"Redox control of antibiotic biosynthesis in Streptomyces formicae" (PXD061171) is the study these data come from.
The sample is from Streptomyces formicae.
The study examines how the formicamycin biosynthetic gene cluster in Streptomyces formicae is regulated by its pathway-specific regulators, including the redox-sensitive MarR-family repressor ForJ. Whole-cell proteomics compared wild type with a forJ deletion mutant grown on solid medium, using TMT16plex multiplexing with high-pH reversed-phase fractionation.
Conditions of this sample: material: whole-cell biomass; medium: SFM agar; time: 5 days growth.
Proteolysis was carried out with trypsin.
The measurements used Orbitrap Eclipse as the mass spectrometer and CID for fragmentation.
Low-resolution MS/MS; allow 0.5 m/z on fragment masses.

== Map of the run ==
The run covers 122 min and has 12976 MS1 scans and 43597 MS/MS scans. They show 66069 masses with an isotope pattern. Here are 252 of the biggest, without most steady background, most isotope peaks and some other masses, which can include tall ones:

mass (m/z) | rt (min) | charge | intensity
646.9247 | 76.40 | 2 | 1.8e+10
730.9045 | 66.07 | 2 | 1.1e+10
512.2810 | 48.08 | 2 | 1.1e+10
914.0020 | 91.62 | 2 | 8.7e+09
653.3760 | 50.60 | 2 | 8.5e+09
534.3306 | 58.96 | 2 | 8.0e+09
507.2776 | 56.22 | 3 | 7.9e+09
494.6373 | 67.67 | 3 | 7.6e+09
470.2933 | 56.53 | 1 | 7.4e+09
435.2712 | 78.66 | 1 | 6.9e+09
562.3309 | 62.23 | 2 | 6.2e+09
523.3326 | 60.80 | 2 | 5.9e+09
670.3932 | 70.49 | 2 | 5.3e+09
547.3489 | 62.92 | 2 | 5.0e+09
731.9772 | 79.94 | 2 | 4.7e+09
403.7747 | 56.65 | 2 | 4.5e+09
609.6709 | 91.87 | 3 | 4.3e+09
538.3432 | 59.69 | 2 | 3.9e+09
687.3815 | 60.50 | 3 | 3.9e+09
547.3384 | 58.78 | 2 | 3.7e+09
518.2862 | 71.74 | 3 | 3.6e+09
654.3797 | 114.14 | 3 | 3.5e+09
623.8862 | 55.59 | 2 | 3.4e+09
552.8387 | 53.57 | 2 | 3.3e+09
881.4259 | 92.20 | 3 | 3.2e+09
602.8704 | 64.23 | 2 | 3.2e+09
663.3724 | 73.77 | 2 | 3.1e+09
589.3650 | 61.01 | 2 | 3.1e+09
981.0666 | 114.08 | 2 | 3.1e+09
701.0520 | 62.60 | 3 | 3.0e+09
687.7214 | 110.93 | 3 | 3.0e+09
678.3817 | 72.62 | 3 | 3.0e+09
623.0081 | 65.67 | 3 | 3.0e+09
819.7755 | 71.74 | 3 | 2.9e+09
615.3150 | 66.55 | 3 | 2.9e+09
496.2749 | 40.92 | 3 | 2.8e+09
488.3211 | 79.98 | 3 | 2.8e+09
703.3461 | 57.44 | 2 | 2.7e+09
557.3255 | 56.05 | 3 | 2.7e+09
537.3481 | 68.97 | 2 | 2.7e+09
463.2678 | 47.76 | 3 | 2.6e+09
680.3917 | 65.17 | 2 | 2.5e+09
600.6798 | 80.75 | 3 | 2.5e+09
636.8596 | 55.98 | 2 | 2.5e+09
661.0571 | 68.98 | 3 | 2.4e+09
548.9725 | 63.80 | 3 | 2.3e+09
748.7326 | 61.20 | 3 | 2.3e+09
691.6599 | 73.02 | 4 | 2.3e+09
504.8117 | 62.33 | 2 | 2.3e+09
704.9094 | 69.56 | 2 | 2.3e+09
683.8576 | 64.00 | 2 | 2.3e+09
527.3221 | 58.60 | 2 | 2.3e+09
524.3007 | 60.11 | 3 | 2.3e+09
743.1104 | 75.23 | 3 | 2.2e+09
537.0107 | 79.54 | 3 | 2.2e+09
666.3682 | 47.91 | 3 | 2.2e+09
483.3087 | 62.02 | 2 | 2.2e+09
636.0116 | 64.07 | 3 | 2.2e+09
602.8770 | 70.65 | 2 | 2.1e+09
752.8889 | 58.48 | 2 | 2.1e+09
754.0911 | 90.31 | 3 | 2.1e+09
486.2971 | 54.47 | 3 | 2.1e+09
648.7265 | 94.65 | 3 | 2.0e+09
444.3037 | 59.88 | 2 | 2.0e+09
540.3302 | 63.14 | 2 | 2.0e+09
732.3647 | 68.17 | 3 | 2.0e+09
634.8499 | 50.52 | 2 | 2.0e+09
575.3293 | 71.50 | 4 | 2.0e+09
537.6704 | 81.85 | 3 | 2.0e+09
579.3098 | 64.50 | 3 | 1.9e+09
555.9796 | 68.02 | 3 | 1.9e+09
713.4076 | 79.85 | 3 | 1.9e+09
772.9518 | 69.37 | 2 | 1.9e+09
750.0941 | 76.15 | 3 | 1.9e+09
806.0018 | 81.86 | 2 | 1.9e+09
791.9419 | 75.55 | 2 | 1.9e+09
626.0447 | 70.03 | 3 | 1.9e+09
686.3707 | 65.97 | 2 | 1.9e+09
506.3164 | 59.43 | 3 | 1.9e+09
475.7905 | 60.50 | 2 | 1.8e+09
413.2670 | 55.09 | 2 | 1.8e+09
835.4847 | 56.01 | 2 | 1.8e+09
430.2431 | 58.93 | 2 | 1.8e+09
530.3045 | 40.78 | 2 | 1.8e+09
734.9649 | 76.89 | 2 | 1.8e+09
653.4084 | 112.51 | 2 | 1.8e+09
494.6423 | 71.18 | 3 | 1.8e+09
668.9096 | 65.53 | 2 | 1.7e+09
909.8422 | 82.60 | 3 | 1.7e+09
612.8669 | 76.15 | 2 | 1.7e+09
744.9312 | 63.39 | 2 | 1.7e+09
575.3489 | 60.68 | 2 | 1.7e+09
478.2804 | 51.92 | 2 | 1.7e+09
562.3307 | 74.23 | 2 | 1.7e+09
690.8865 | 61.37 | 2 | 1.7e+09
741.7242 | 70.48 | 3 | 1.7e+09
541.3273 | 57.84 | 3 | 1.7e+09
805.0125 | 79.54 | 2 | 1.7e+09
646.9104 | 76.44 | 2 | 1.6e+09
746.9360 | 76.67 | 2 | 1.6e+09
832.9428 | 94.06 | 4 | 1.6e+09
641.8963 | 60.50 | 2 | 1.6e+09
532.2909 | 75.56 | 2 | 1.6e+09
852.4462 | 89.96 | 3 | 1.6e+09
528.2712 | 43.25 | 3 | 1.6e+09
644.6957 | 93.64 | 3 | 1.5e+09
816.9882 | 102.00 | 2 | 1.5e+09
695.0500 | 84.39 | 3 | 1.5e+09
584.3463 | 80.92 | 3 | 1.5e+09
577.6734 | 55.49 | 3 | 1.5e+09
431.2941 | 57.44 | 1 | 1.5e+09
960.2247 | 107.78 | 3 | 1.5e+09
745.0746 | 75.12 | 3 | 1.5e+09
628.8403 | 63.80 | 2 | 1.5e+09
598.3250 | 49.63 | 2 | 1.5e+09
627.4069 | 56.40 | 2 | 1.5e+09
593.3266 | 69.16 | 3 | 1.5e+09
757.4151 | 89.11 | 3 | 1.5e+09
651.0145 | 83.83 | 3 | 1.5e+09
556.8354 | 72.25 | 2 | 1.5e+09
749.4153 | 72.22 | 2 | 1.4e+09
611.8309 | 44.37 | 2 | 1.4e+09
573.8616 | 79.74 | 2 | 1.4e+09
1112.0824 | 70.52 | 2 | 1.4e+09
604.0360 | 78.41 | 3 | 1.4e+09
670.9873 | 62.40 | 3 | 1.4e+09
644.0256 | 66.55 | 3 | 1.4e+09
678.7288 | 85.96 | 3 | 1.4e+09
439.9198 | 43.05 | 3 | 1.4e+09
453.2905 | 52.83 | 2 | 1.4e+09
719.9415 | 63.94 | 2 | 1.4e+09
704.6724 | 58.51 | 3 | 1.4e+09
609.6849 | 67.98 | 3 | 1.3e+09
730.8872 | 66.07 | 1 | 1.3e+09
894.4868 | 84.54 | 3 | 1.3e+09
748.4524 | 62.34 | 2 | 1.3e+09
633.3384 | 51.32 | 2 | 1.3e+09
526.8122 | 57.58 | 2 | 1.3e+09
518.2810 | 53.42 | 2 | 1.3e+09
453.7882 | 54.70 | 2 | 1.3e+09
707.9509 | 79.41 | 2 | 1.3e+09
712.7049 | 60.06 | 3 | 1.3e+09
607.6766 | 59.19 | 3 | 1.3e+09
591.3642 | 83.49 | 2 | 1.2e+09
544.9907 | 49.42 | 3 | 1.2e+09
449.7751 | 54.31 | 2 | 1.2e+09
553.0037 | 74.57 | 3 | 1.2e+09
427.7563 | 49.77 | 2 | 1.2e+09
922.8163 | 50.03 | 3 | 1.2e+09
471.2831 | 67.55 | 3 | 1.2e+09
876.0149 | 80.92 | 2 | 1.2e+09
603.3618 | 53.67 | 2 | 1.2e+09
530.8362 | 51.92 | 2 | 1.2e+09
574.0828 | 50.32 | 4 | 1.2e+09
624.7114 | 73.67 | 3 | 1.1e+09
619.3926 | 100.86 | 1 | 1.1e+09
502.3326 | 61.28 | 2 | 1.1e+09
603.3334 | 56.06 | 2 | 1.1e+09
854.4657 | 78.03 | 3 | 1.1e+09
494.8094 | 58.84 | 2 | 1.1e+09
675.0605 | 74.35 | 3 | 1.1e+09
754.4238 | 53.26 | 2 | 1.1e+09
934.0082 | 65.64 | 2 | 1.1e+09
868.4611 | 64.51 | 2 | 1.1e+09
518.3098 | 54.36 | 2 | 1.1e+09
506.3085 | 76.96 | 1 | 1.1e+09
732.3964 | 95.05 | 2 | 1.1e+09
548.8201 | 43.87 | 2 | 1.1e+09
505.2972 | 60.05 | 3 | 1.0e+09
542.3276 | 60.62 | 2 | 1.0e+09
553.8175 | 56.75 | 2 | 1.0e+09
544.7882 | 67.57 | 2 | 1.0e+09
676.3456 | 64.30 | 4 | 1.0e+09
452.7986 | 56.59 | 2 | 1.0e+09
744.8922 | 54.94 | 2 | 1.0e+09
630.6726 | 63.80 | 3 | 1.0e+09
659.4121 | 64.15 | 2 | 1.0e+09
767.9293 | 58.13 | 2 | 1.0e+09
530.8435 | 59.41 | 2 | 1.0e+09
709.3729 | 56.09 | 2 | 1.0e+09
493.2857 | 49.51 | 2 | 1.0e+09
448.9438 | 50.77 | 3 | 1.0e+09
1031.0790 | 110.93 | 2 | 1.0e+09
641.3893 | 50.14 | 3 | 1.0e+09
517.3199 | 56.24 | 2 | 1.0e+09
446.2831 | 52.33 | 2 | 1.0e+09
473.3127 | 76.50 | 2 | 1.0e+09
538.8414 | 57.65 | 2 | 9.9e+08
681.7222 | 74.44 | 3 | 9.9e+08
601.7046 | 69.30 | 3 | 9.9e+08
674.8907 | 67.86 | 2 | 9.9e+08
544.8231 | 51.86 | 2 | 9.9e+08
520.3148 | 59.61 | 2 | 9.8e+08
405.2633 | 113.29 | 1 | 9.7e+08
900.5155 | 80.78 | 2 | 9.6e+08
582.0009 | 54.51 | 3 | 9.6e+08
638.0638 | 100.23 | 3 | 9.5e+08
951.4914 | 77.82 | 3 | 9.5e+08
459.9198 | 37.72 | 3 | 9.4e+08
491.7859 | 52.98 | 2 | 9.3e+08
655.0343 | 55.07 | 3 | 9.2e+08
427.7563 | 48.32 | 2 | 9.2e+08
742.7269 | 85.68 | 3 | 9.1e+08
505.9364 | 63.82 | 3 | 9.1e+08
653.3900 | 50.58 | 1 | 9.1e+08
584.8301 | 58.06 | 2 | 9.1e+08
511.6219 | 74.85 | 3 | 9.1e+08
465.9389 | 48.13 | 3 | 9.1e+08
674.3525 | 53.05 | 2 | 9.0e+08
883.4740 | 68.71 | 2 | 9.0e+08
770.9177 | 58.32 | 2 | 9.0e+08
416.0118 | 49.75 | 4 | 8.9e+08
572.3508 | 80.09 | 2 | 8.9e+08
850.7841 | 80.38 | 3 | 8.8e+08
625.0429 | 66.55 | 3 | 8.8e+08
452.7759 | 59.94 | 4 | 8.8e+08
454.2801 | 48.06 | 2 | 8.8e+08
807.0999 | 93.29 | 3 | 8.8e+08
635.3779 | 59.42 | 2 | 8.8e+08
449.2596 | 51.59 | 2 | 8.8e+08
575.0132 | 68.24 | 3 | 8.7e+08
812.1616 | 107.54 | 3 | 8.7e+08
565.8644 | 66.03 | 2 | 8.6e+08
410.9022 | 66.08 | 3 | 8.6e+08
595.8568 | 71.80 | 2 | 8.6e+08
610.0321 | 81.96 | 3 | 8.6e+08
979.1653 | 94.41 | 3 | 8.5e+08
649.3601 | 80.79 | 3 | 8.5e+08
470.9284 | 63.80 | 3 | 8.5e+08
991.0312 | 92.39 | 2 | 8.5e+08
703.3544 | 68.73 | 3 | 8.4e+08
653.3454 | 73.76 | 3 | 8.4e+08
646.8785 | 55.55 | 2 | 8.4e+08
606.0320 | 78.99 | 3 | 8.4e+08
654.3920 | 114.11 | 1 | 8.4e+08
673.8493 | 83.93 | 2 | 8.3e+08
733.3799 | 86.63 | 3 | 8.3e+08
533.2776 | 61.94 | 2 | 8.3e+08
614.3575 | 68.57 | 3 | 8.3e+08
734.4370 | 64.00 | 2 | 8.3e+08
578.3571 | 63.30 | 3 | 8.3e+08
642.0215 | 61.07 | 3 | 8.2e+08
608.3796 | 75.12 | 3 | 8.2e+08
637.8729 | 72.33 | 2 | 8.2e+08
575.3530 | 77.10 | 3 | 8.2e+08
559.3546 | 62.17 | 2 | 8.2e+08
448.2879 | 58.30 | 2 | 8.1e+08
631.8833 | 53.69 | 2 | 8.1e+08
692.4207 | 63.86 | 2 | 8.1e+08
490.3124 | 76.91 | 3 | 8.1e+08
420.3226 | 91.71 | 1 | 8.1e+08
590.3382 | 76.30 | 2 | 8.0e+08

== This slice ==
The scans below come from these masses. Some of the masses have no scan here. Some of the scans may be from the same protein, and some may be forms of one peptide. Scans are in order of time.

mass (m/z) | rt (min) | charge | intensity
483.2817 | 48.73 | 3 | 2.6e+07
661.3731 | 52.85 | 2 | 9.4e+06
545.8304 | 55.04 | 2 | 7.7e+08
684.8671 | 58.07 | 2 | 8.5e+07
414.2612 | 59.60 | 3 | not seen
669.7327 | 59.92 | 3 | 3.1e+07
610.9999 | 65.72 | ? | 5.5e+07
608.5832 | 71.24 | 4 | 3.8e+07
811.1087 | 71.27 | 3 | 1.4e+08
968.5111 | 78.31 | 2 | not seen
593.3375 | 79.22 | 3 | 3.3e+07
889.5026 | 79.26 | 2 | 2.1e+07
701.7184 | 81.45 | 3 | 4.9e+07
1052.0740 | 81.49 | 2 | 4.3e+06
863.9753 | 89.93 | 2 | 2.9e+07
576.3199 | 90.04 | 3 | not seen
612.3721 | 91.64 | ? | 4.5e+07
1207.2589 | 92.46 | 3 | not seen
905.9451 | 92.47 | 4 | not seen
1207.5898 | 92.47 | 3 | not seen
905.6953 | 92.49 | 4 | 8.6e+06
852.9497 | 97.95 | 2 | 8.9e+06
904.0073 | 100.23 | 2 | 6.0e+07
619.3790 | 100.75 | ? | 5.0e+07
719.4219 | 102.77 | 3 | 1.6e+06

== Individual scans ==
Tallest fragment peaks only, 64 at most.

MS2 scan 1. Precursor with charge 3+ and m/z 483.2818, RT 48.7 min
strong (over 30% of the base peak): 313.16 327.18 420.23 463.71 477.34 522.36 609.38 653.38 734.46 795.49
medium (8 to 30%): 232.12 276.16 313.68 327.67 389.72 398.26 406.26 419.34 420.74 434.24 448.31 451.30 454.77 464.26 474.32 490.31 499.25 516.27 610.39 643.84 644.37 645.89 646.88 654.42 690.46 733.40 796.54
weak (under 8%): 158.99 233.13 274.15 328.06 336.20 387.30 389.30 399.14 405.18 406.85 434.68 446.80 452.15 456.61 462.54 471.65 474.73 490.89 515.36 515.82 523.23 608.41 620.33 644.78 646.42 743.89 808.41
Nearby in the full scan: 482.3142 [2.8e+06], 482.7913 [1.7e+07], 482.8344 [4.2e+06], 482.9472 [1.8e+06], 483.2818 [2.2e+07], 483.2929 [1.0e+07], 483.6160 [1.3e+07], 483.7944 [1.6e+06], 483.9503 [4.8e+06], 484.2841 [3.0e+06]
Potential peptides: {"[TMTpro]-NPHWSAK[TMTpro]": "almost certain"}
Peak identities: 609.38 [y3], 420.23 [b4^2], 477.34 [precursor-18^3], 327.18 [b3^2], 653.38 [b3], 522.36 [y2], 463.71 [b5^2], 795.49 [y4], 451.30 [y1], 398.26 [y4^2], 610.39 [y3 iso1], 419.34 [b1], 654.42 [b3 iso1], 454.77 [b5-18^2], 490.31 [b6-18^2], 516.27 [b2], 796.54 [y4 iso1], 499.25 [b6^2 or b2-17], 515.36 [y6^2], 523.23 [y2 iso1], 452.15 [y1 iso1]

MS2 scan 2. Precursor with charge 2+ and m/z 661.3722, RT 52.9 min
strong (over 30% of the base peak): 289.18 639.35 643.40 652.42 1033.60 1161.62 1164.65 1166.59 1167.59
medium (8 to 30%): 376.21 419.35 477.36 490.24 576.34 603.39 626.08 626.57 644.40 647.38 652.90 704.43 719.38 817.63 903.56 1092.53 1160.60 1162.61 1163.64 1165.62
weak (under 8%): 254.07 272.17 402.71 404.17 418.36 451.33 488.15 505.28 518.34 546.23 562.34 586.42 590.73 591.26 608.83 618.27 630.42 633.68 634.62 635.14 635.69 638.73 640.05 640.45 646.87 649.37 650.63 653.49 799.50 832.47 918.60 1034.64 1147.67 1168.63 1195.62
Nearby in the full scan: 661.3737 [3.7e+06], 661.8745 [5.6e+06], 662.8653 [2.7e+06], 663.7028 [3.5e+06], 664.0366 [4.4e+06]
Potential peptides: {"[TMTpro]-NAITITDGGR": "almost certain"}
Peak identities: 1033.60 [b7], 289.18 [y3], 652.42 [precursor-18^2], 603.39 [b3], 817.63 [b5], 903.56 [y9], 419.35 [b1], 719.38 [y7], 490.24 [b2], 704.43 [b4], 1034.64 [b7 iso1], 918.60 [b6], 1147.67 [b9], 832.47 [y8], 799.50 [b5-18], 505.28 [y5], 618.27 [y6], 488.15 [y5-17], 272.17 [y3-17], 404.17 [y4], 586.42 [b3-17]

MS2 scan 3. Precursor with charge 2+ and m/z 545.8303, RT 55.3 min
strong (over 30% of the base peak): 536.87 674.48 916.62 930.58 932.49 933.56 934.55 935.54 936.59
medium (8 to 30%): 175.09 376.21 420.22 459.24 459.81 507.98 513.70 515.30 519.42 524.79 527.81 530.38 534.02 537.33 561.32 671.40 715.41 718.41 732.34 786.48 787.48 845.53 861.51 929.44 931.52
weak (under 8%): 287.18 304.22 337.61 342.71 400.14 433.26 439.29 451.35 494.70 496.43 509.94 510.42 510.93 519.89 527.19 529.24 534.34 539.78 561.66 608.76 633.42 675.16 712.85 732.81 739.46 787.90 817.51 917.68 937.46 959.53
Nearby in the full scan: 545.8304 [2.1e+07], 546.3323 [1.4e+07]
Potential peptides: {"[TMTpro]-AGQLLER": "almost certain"}
Peak identities: 916.62 [b6], 536.87 [precursor-18^2], 674.48 [b4], 787.48 [b5], 715.41 [y6], 175.09 [y1], 376.21 [b1], 561.32 [b3], 530.38 [y4], 917.68 [b6 iso1], 287.18 [y2-17], 400.14 [y3-17], 433.26 [b2], 304.22 [y2]

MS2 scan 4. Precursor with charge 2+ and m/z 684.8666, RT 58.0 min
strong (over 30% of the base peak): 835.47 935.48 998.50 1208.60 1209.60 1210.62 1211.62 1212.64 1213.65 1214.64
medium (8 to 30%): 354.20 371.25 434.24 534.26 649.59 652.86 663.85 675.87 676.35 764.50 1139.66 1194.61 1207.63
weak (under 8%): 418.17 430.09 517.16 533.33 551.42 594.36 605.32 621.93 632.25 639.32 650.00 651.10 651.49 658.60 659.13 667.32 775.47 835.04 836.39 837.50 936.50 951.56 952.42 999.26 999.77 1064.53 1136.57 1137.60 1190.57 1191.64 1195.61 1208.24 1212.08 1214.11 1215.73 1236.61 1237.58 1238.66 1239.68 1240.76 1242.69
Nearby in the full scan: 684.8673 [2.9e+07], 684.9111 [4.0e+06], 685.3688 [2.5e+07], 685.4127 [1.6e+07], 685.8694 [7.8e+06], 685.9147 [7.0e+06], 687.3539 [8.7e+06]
Potential peptides: {"[TMTpro]-EC[Carbamidomethyl]GLAYPVR": "almost certain"}
Peak identities: 998.50 [b6], 935.48 [y8], 835.47 [b5], 1194.61 [b8], 434.24 [b1], 675.87 [precursor-18^2], 354.20 [y3-17], 764.50 [b4], 371.25 [y3], 534.26 [y4], 594.36 [b2], 775.47 [y7], 605.32 [y5], 936.50 [y8 iso1], 836.39 [b5 iso1], 1195.61 [b8 iso1]

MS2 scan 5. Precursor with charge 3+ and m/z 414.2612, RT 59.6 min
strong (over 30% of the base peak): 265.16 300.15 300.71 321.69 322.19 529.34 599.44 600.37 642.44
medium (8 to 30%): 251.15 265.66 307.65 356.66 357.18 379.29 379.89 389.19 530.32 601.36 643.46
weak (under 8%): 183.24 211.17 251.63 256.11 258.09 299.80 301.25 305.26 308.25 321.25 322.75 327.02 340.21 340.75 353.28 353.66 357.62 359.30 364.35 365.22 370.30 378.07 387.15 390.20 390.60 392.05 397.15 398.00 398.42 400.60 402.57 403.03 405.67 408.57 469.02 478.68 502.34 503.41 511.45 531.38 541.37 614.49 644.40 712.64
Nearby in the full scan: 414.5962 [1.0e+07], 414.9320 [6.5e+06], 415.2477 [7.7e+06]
Potential peptides: {"[TMTpro]-SHLPITIR": "highly likely"}
Peak identities: 599.44 [y5], 321.69 [b3^2], 300.15 [y5^2], 529.34 [b2], 265.16 [b2^2], 642.44 [b3], 530.32 [b2 iso1], 643.46 [b3 iso1], 357.18 [y6^2], 389.19 [y3], 370.30 [b4^2], 390.20 [y3 iso1], 614.49 [a3], 364.35 [a1], 502.34 [y4]

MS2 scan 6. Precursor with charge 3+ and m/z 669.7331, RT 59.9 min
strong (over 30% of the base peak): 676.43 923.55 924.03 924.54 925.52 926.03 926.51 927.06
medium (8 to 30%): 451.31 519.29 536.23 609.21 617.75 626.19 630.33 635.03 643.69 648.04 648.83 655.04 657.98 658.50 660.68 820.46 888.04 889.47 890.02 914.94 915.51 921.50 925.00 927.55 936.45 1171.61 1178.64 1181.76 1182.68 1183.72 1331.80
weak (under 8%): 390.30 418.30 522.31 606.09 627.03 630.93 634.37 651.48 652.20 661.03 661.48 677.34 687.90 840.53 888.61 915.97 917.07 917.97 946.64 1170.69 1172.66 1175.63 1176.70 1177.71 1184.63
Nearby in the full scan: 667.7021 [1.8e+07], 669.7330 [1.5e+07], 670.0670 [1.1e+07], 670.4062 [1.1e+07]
Potential peptides: {"[TMTpro]-GGTLTVLNRDPQK[TMTpro]": "highly likely"}
Peak identities: 676.43 [y3], 609.21 [b9^2], 451.31 [y1], 1331.80 [b10], 658.50 [y3-18], 677.34 [y3 iso1], 687.90 [y9^2], 946.64 [b7]

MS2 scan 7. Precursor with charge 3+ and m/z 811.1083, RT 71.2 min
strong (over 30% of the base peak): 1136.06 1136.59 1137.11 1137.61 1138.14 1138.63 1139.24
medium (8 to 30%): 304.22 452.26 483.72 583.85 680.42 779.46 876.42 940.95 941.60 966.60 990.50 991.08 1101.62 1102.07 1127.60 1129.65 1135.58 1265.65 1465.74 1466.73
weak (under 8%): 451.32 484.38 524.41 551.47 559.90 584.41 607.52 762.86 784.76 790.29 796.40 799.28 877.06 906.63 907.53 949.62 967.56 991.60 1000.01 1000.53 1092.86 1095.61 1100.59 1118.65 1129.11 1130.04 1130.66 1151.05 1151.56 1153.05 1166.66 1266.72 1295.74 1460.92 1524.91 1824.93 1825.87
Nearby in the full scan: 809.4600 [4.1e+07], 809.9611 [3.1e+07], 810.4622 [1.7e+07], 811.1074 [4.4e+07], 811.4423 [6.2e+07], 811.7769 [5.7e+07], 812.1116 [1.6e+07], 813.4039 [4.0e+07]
Potential peptides: {"[TMTpro]-FVEVQGTAEAEPFDRK[TMTpro]": "almost certain"}
Peak identities: 1136.59 [b8], 483.72 [y5^2], 990.50 [y15^2], 1465.74 [b11], 583.85 [y7^2], 680.42 [b3], 304.22 [y2^2], 966.60 [y5], 452.26 [b1], 1265.65 [b9], 779.46 [b4], 1466.73 [b11 iso1], 876.42 [y13^2], 940.95 [y14^2], 1824.93 [b14], 1295.74 [y8], 762.86 [y11^2], 551.47 [b2], 451.32 [y1], 1166.66 [y7], 907.53 [b5], 559.90 [b8-18^2], 949.62 [y5-17], 1095.61 [y6], 967.56 [y5 iso1], 1266.72 [b9 iso1], 1825.87 [b14 iso1], 1118.65 [b8-18], 1524.91 [y11], 607.52 [y2]

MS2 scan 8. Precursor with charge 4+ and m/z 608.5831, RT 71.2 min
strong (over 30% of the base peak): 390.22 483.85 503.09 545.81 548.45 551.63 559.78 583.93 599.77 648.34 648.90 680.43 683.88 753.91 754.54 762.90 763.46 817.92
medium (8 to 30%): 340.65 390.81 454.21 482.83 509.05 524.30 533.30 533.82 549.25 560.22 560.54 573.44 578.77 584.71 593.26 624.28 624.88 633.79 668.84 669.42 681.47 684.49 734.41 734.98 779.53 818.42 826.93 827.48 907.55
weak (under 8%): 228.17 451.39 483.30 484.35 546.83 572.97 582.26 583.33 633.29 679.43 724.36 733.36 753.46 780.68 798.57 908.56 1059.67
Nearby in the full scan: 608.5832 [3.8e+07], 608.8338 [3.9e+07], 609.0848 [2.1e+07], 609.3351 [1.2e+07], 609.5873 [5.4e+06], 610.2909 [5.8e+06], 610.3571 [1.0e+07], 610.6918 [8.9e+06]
The same neutral mass as scan 7, in a different charge state and at about the same time. The peaks in common include that scan's b3, b4, b5, y1, y5^2, y7^2 and y11^2.
Potential peptides: {"[TMTpro]-FVEVQGTAEAEPFDRK[TMTpro]": "almost certain"}
Peak identities: 680.43 [b3], 648.34 [y8^2], 762.90 [y11^2], 559.78 [b8-18^2], 583.93 [y7^2], 548.45 [y6^2], 683.88 [y9^2], 551.63 [b2 or y12^3], 483.85 [y5^2], 779.53 [b4], 533.30 [b2-18 or b7^2], 826.93 [y12^2], 907.55 [b5], 668.84 [b10^2], 734.41 [y10^2], 681.47 [b3 iso1], 509.05 [y11^3], 633.79 [b9^2], 733.36 [b11^2], 908.56 [b5 iso1], 451.39 [y1], 724.36 [b11-18^2], 780.68 [b4 iso1]

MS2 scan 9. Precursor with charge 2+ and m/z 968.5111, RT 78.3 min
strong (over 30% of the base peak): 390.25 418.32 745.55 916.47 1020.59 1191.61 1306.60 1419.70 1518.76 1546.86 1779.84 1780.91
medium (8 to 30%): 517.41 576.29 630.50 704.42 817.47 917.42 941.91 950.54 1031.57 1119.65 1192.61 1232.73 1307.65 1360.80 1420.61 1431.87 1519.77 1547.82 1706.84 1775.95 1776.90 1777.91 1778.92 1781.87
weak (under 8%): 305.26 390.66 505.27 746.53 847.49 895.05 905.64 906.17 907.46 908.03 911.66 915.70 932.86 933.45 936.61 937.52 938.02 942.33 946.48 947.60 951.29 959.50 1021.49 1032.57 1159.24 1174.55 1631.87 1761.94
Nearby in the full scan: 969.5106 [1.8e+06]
Potential peptides: {"[TMTpro]-IVLDC[Carbamidomethyl]DVLQADGGTR": "almost certain"}
Peak identities: 1518.76 [y14], 1191.61 [y11], 1546.86 [b11], 390.25 [y4], 1419.70 [y13], 745.55 [b4], 916.47 [y9], 1020.59 [b6], 1306.60 [y12], 418.32 [b1], 1232.73 [b8], 517.41 [b2], 1360.80 [b9], 1119.65 [b7], 630.50 [b3], 1519.77 [y14 iso1], 817.47 [y8], 1547.82 [b11 iso1], 1431.87 [b10], 1192.61 [y11 iso1], 704.42 [y7], 1031.57 [y10], 1307.65 [y12 iso1], 917.42 [y9 iso1], 1420.61 [y13 iso1], 576.29 [y6], 959.50 [precursor-18^2], 1021.49 [b6 iso1], 905.64 [b5], 746.53 [b4 iso1], 1761.94 [b14], 1174.55 [y11-17], 1032.57 [y10 iso1], 505.27 [y5]

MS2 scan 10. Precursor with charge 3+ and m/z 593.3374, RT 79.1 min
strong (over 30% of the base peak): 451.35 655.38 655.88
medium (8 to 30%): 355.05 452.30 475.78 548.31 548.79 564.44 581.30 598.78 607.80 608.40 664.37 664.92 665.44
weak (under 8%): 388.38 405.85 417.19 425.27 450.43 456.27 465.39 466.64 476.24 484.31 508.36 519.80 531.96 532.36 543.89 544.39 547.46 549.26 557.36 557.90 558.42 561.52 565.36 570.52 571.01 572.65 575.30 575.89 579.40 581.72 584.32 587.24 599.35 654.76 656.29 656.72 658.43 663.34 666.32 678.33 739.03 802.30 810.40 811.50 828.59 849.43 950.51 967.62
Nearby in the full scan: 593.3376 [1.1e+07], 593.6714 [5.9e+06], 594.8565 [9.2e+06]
Potential peptides: {"[TMTpro]-DATAWTYTLK[TMTpro]": "almost certain"}
Peak identities: 451.35 [y1], 655.38 [b9-18^2], 548.31 [b7-18^2], 664.37 [b9^2], 564.44 [y2], 607.80 [b8^2], 452.30 [y1 iso1], 665.44 [y3], 598.78 [b8-18^2], 475.78 [b6^2], 849.43 [b5], 950.51 [b6], 565.36 [y2 iso1], 663.34 [b4], 811.50 [y4-17], 828.59 [y4], 425.27 [b5^2], 666.32 [y3 iso1]

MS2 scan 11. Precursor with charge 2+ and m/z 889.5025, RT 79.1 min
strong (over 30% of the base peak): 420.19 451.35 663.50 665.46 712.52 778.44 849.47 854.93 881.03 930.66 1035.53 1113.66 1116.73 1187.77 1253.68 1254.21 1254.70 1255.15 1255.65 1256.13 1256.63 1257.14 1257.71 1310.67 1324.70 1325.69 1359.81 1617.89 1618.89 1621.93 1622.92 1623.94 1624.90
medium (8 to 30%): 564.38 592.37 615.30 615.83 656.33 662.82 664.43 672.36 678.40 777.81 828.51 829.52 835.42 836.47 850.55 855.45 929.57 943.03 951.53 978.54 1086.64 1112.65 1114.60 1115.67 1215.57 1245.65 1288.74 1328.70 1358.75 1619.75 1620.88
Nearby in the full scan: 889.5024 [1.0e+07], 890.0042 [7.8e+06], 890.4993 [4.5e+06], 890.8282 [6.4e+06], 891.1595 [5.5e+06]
The same neutral mass as scan 10, in a different charge state and at about the same time. The peaks in common include that scan's b4, b5, y1, y3 and y4.
Potential peptides: {"[TMTpro]-DATAWTYTLK[TMTpro]": "highly likely"}
Peak identities: 451.35 [y1], 663.50 [b4], 849.47 [b5], 665.46 [y3], 1113.66 [b7], 420.19 [b1], 929.57 [y5], 1358.75 [y9], 850.55 [b5 iso1], 1114.60 [b7 iso1], 1115.67 [y6], 564.38 [y2 or a3], 664.43 [b4 iso1], 828.51 [y4], 592.37 [b3]

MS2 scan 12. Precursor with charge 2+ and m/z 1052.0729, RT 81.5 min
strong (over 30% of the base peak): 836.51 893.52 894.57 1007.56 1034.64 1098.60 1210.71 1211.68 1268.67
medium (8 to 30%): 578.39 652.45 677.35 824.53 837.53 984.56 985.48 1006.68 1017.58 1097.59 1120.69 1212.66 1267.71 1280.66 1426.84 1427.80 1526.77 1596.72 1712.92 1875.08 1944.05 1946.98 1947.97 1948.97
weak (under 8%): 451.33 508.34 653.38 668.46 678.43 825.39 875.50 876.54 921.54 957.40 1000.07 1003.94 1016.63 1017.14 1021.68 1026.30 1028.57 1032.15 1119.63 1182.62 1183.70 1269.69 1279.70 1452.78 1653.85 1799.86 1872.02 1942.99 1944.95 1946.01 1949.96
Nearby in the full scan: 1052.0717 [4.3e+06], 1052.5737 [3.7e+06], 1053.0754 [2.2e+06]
Potential peptides: {"[TMTpro]-SGEVFC[Carbamidomethyl]LIGPSGSGK[TMTpro]": "almost certain"}
Peak identities: 893.52 [y7], 894.57 [y7 iso1], 1210.71 [b8], 836.51 [y6], 1097.59 [b7], 1006.68 [y8], 1267.71 [b9], 837.53 [y6 iso1], 677.35 [b4], 984.56 [b6], 824.53 [b5], 1426.84 [y11], 578.39 [b3], 652.45 [y4], 1119.63 [y9], 451.33 [y1], 508.34 [y2], 1279.70 [y10], 825.39 [b5 iso1], 876.54 [y7-17], 875.50 [y7-18], 653.38 [y4 iso1], 678.43 [b4 iso1], 1182.62 [a8]

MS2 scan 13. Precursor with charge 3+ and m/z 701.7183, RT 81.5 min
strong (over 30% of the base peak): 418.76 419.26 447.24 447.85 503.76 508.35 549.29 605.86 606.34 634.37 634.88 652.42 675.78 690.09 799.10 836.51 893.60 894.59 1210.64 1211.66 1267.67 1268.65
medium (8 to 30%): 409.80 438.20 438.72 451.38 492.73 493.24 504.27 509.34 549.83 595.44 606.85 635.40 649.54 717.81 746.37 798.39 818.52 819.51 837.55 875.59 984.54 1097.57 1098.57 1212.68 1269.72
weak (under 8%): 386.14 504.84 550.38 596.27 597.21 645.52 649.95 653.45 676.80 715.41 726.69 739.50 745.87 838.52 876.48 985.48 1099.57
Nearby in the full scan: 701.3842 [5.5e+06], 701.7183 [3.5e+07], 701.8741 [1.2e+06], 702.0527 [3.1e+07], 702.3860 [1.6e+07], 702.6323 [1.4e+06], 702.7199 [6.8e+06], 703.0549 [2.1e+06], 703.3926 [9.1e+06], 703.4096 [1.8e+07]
The same neutral mass as scan 12, at another charge and at about the same time. The peaks in common include that scan's b7, b8, b9, y1, y2, y4, y6 and y7.
Potential peptides: {"[TMTpro]-SGEVFC[Carbamidomethyl]LIGPSGSGK[TMTpro]": "almost certain"}
Peak identities: 447.24 [y7^2], 508.35 [y2], 634.37 [b9^2], 893.60 [y7], 418.76 [y6^2], 836.51 [y6], 1210.64 [b8], 605.86 [b8^2], 1267.67 [b9], 549.29 [b7^2], 503.76 [y8^2], 894.59 [y7 iso1], 652.42 [y4], 837.55 [y6 iso1], 595.44 [y3], 451.38 [y1], 818.52 [y6-18], 798.39 [b13^2], 1097.57 [b7], 509.34 [y2 iso1], 438.72 [y7-17^2 or y7-18^2], 492.73 [b6^2], 984.54 [b6], 653.45 [y4 iso1], 745.87 [b12-18^2], 596.27 [y3 iso1], 739.50 [y5], 726.69 [b11^2]

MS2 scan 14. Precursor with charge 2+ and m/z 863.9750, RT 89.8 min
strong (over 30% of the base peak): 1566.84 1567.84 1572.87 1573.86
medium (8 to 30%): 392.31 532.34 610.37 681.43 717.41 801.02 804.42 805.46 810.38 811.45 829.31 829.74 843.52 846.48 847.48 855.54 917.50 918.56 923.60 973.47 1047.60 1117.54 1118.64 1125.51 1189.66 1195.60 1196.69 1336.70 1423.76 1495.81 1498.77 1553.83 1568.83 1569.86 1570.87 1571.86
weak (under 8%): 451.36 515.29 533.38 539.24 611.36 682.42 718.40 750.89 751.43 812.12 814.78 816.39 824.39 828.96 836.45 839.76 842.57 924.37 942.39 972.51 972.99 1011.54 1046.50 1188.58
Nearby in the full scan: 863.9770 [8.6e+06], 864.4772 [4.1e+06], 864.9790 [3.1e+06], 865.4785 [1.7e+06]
Potential peptides: {"[TMTpro]-SFAAELSGGAPFLR": "highly likely"}
Peak identities: 810.38 [b5], 917.50 [y9], 1195.60 [b10], 804.42 [y8], 392.31 [b1], 610.37 [b3], 923.60 [b6], 1117.54 [y11], 681.43 [b4], 532.34 [y4], 717.41 [y7], 539.24 [b2], 1046.50 [y10], 1188.58 [y12], 515.29 [y4-17]

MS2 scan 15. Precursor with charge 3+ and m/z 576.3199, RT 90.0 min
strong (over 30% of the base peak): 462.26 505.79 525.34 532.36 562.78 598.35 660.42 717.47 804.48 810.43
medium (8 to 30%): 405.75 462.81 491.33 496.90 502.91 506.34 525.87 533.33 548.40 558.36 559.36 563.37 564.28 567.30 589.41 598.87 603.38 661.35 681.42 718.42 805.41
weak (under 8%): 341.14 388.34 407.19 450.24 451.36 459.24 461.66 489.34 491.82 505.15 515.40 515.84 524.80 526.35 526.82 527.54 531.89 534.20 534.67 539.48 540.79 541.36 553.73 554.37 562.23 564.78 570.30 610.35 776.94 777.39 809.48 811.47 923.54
Same neutral mass as scan 14, at another charge and at about the same time. The peaks in common include that scan's b2, b3, b4, b5, b6, y4, y7 and y8.
Potential peptides: {"[TMTpro]-SFAAELSGGAPFLR": "almost certain"}
Peak identities: 505.79 [b7^2], 532.36 [y4], 717.47 [y7], 525.34 [b8-18^2], 598.35 [b10^2], 660.42 [y6], 562.78 [b9^2], 804.48 [y8], 810.43 [b5], 405.75 [b5^2], 718.42 [y7 iso1], 533.33 [y4 iso1], 496.90 [b7-18^2], 805.41 [y8 iso1], 603.38 [y5], 661.35 [y6 iso1], 681.42 [b4], 589.41 [b10-18^2], 811.47 [b5 iso1], 610.35 [b3], 923.54 [b6], 776.94 [b13^2], 539.48 [b2]

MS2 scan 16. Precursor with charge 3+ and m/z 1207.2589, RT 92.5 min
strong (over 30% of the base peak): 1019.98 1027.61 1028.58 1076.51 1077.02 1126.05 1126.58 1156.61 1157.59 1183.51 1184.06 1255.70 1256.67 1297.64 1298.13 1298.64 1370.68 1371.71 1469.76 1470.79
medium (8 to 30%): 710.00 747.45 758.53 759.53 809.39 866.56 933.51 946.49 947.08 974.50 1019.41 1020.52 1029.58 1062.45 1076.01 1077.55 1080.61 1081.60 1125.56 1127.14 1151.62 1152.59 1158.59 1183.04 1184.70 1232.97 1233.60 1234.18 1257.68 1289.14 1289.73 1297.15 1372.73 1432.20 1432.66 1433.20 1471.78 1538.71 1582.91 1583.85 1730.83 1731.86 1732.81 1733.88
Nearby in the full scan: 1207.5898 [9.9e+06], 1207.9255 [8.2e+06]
Potential peptides: {"[TMTpro]-GQGEAWFAHEAQNC[Carbamidomethyl]FIVDVEPGDVLTVNGR": "highly likely"}
Peak identities: 1027.61 [y10], 1183.51 [b18^2], 1156.61 [y11], 1255.70 [y12], 1370.68 [y13], 1469.76 [y14], 1076.01 [b16^2], 758.53 [y7], 1151.62 [b8], 1297.15 [b20^2], 1152.59 [b8 iso1], 1731.86 [b13 iso1], 1730.83 [b13], 1125.56 [b17^2], 1080.61 [b7], 933.51 [b6], 759.53 [y7 iso1], 1062.45 [b7-18], 1582.91 [y15], 747.45 [b5], 1081.60 [b7 iso1]

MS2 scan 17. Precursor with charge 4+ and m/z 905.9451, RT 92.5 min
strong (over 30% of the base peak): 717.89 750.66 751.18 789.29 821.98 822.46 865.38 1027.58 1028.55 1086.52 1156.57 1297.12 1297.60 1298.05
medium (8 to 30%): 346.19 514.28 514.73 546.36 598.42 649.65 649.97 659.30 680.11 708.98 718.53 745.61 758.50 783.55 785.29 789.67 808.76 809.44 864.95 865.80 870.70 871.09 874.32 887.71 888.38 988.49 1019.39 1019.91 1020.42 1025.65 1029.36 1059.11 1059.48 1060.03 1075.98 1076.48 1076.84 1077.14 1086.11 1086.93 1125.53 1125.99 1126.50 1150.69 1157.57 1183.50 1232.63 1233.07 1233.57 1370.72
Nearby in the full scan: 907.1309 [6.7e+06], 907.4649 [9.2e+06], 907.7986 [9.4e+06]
Potential peptides: {"[TMTpro]-GQGEAWFAHEAQNC[Carbamidomethyl]FIVDVEPGDVLTVNGR selected as M+1": "almost certain"}
Peak identities: 1027.58 [y10], 1297.60 [b20^2], 1156.57 [y11], 1028.55 [y10 iso1], 865.38 [y16^2], 1075.98 [b16^2], 1019.39 [b15^2 or y27-18^3], 514.28 [y10^2], 1125.53 [b17^2], 1232.63 [b19^2], 546.36 [y5], 1157.57 [y11 iso1], 346.19 [y3], 659.30 [y6], 1183.50 [b18^2], 1370.72 [y13], 758.50 [y7]

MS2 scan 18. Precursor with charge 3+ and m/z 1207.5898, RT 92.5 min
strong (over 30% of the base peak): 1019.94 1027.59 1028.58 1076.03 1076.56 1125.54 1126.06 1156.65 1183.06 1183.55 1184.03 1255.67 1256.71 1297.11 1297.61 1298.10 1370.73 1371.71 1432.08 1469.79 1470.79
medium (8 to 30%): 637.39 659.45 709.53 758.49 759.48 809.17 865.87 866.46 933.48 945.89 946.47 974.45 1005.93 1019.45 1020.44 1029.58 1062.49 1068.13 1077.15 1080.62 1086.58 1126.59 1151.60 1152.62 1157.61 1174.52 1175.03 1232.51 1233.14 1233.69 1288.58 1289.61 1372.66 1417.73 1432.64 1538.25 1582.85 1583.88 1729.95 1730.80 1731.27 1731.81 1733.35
Against scan 16, the neutral mass is about 0.99 Da heavier. The peaks in common include that scan's b20^2, y7, y10, y11, y12, y13, y14 and y15.
Potential peptides: {"[TMTpro]-GQGEAWFAHEAQN[Deamidated]C[Carbamidomethyl]FIVDVEPGDVLTVNGR": "about even", "[TMTpro]-GQGEAWFAHEAQ[Deamidated]NC[Carbamidomethyl]FIVDVEPGDVLTVNGR": "less likely", "[TMTpro]-GQGEAWFAHEAQNC[Carbamidomethyl]FIVDVEPGDVLTVNGR selected as M+1": "less likely"}
Peak identities for the first candidate: 1297.61 [b20^2], 1027.59 [y10], 1183.55 [b18^2], 1076.56 [b16^2], 1126.06 [b17^2], 1028.58 [y10 iso1], 1156.65 [y11], 1370.73 [y13], 1255.67 [y12], 1371.71 [y13 iso1], 1469.79 [y14], 1256.71 [y12 iso1], 1470.79 [y14 iso1], 1019.94 [b15^2], 1432.08 [b23^2], 758.49 [y7], 1151.60 [b8], 1233.14 [b19^2], 1157.61 [y11 iso1], 709.53 [b10^2], 1080.62 [b7], 946.47 [b14^2], 1288.58 [b9 or b20-18^2], 1582.85 [y15], 1583.88 [y15 iso1], 809.17 [b12^2], 1417.73 [b10], 1730.80 [y16 iso1], 1729.95 [y16], 1152.62 [b8 iso1], 933.48 [b6], 1062.49 [b7-18], 866.46 [b13^2], 1175.03 [b18-17^2 or b18-18^2], 759.48 [y7 iso1], 659.45 [y6]

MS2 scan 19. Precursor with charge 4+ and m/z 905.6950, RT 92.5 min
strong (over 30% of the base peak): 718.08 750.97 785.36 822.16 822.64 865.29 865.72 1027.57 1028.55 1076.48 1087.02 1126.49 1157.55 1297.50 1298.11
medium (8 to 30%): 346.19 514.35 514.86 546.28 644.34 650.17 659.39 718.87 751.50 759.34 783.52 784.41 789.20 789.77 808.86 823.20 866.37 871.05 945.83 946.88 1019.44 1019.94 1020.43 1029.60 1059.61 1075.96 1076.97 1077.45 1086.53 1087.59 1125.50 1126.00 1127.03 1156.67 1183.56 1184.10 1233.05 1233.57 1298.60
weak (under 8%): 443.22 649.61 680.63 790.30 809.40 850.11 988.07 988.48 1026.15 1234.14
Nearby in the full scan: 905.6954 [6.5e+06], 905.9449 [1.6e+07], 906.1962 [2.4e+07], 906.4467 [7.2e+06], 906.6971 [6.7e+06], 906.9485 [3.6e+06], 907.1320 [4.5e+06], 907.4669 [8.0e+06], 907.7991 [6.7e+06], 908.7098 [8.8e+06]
The same neutral mass as scan 16, at another charge and at about the same time. The peaks in common include that scan's b16^2, b17^2, b20^2, y10 and y11.
Potential peptides: {"[TMTpro]-GQGEAWFAHEAQNC[Carbamidomethyl]FIVDVEPGDVLTVNGR": "highly likely"}
Peak identities: 1027.57 [y10], 1028.55 [y10 iso1], 1297.50 [b20^2], 1076.48 [b16^2], 1087.02 [y29^3], 865.72 [y16^2], 1126.00 [b17^2], 1156.67 [y11], 1233.05 [b19^2], 514.35 [y10^2], 659.39 [y6], 546.28 [y5], 808.86 [b12^2], 346.19 [y3], 945.83 [y17^2 or b14^2]

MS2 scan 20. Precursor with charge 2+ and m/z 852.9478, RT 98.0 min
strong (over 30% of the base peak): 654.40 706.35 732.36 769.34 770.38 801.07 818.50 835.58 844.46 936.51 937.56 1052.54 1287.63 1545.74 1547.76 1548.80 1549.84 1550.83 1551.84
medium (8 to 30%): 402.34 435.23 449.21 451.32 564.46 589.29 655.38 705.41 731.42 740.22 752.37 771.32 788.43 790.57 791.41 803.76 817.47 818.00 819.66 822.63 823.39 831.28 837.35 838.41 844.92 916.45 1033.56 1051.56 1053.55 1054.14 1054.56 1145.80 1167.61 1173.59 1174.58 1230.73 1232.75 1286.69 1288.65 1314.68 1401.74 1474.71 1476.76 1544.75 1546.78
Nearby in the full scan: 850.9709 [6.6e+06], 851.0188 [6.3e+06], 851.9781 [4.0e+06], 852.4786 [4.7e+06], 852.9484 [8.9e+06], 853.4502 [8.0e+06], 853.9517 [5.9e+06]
Potential peptides: {"[TMTpro]-SFDDVFTGLPFR": "highly likely"}
Peak identities: 769.34 [b4], 936.51 [y8], 654.40 [b3], 770.38 [b4 iso1], 1051.56 [y9], 1286.69 [b9], 837.35 [y7], 1173.59 [b8], 589.29 [y5], 1033.56 [y9-18]

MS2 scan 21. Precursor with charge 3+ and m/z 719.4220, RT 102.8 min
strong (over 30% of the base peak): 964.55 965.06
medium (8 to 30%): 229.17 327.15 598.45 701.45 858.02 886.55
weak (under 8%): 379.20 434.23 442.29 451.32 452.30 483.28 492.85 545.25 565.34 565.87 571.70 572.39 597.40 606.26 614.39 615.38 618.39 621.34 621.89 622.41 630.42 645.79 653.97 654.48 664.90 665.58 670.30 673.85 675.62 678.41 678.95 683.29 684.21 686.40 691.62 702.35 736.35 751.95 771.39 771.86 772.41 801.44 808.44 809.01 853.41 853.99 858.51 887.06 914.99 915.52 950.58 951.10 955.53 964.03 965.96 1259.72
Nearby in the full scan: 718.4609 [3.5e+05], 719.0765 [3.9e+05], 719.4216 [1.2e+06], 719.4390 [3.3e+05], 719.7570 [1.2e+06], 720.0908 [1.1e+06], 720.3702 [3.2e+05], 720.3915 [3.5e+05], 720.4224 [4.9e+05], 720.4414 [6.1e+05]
Potential peptides: {"[TMTpro]-EPLTGTVSAVSVGIVGGVPL": "highly likely"}
Peak identities: 964.55 [b18^2], 229.17 [y2], 858.02 [b15^2], 886.55 [b16^2], 808.44 [b14^2], 914.99 [b17^2], 630.42 [b10^2], 751.95 [b13^2], 664.90 [b11-18^2], 673.85 [b11^2], 654.48 [y7], 1259.72 [b10], 442.29 [y5], 434.23 [b1]

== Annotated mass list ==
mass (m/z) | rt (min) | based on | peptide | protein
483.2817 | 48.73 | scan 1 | [TMTpro]-NPHWSAK[TMTpro] | Solute-binding protein family 5 domain-containing protein (A0A291QES0)
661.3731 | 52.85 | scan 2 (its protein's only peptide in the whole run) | [TMTpro]-NAITITDGGR | Transcriptional regulator, MarR family (A0A291QK29) (rests on one peptide)
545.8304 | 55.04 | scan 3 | [TMTpro]-AGQLLER | ABC-type polar-amino-acid transporter (A0A291QFT1)
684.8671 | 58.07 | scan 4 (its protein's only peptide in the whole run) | [TMTpro]-EC[Carbamidomethyl]GLAYPVR | UPF0434 protein KY5_3192c (A0A291Q8T6) (rests on one peptide)
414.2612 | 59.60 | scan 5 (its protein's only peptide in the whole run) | [TMTpro]-SHLPITIR | 1-acyl-sn-glycerol-3-phosphate acyltransferase (A0A291Q331) (rests on one peptide)
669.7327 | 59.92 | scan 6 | [TMTpro]-GGTLTVLNRDPQK[TMTpro] | Solute-binding protein family 5 domain-containing protein (A0A291QES0)
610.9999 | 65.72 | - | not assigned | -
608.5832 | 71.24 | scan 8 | [TMTpro]-FVEVQGTAEAEPFDRK[TMTpro] | rph
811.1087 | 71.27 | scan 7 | [TMTpro]-FVEVQGTAEAEPFDRK[TMTpro] | rph
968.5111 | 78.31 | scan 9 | [TMTpro]-IVLDC[Carbamidomethyl]DVLQADGGTR | rph
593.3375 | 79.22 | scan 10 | [TMTpro]-DATAWTYTLK[TMTpro] | Solute-binding protein family 5 domain-containing protein (A0A291QES0)
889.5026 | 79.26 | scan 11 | [TMTpro]-DATAWTYTLK[TMTpro] | Solute-binding protein family 5 domain-containing protein (A0A291QES0)
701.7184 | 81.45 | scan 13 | [TMTpro]-SGEVFC[Carbamidomethyl]LIGPSGSGK[TMTpro] | ABC-type polar-amino-acid transporter (A0A291QFT1)
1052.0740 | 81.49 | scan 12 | [TMTpro]-SGEVFC[Carbamidomethyl]LIGPSGSGK[TMTpro] | ABC-type polar-amino-acid transporter (A0A291QFT1)
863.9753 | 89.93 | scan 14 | [TMTpro]-SFAAELSGGAPFLR | Solute-binding protein family 5 domain-containing protein (A0A291QES0)
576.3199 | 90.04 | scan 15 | [TMTpro]-SFAAELSGGAPFLR | Solute-binding protein family 5 domain-containing protein (A0A291QES0)
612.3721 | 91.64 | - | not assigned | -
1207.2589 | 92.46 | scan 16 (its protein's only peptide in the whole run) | [TMTpro]-GQGEAWFAHEAQNC[Carbamidomethyl]FIVDVEPGDVLTVNGR | DUF124 domain-containing protein (A0A291Q7X9) (rests on one peptide)
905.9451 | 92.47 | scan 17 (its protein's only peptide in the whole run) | [TMTpro]-GQGEAWFAHEAQNC[Carbamidomethyl]FIVDVEPGDVLTVNGR selected as M+1 | DUF124 domain-containing protein (A0A291Q7X9) (rests on one peptide)
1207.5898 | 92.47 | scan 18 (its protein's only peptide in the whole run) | [TMTpro]-GQGEAWFAHEAQN[Deamidated]C[Carbamidomethyl]FIVDVEPGDVLTVNGR (modification uncertain) | DUF124 domain-containing protein (A0A291Q7X9) (rests on one peptide)
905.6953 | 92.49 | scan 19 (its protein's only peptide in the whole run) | [TMTpro]-GQGEAWFAHEAQNC[Carbamidomethyl]FIVDVEPGDVLTVNGR | DUF124 domain-containing protein (A0A291Q7X9) (rests on one peptide)
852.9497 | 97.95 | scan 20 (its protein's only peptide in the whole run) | [TMTpro]-SFDDVFTGLPFR | N-Acetyl-D-glucosamine ABC transport system, permease protein 2 (A0A291QL99) (rests on one peptide)
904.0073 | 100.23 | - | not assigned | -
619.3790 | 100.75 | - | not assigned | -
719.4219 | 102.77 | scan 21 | [TMTpro]-EPLTGTVSAVSVGIVGGVPL | rph

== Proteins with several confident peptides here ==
- Scans 1, 6, 10, 11, 14 and 15: 4 peptides of Solute-binding protein family 5 domain-containing protein (KY5_5282, A0A291QES0). These scans cover residues 46-58, 109-118, 141-154 and 244-250 of its 572 residues.
- Scans 3, 12 and 13: 2 peptides of ABC-type polar-amino-acid transporter (KY5_5400c, A0A291QFT1). These scans cover residues 30-44 and 131-137 of its 254 residues.
- Scans 7, 8, 9 and 21: 3 peptides of Ribonuclease PH (rph, A0A291Q8N0). These scans cover residues 116-130, 159-178 and 203-218 of its 249 residues.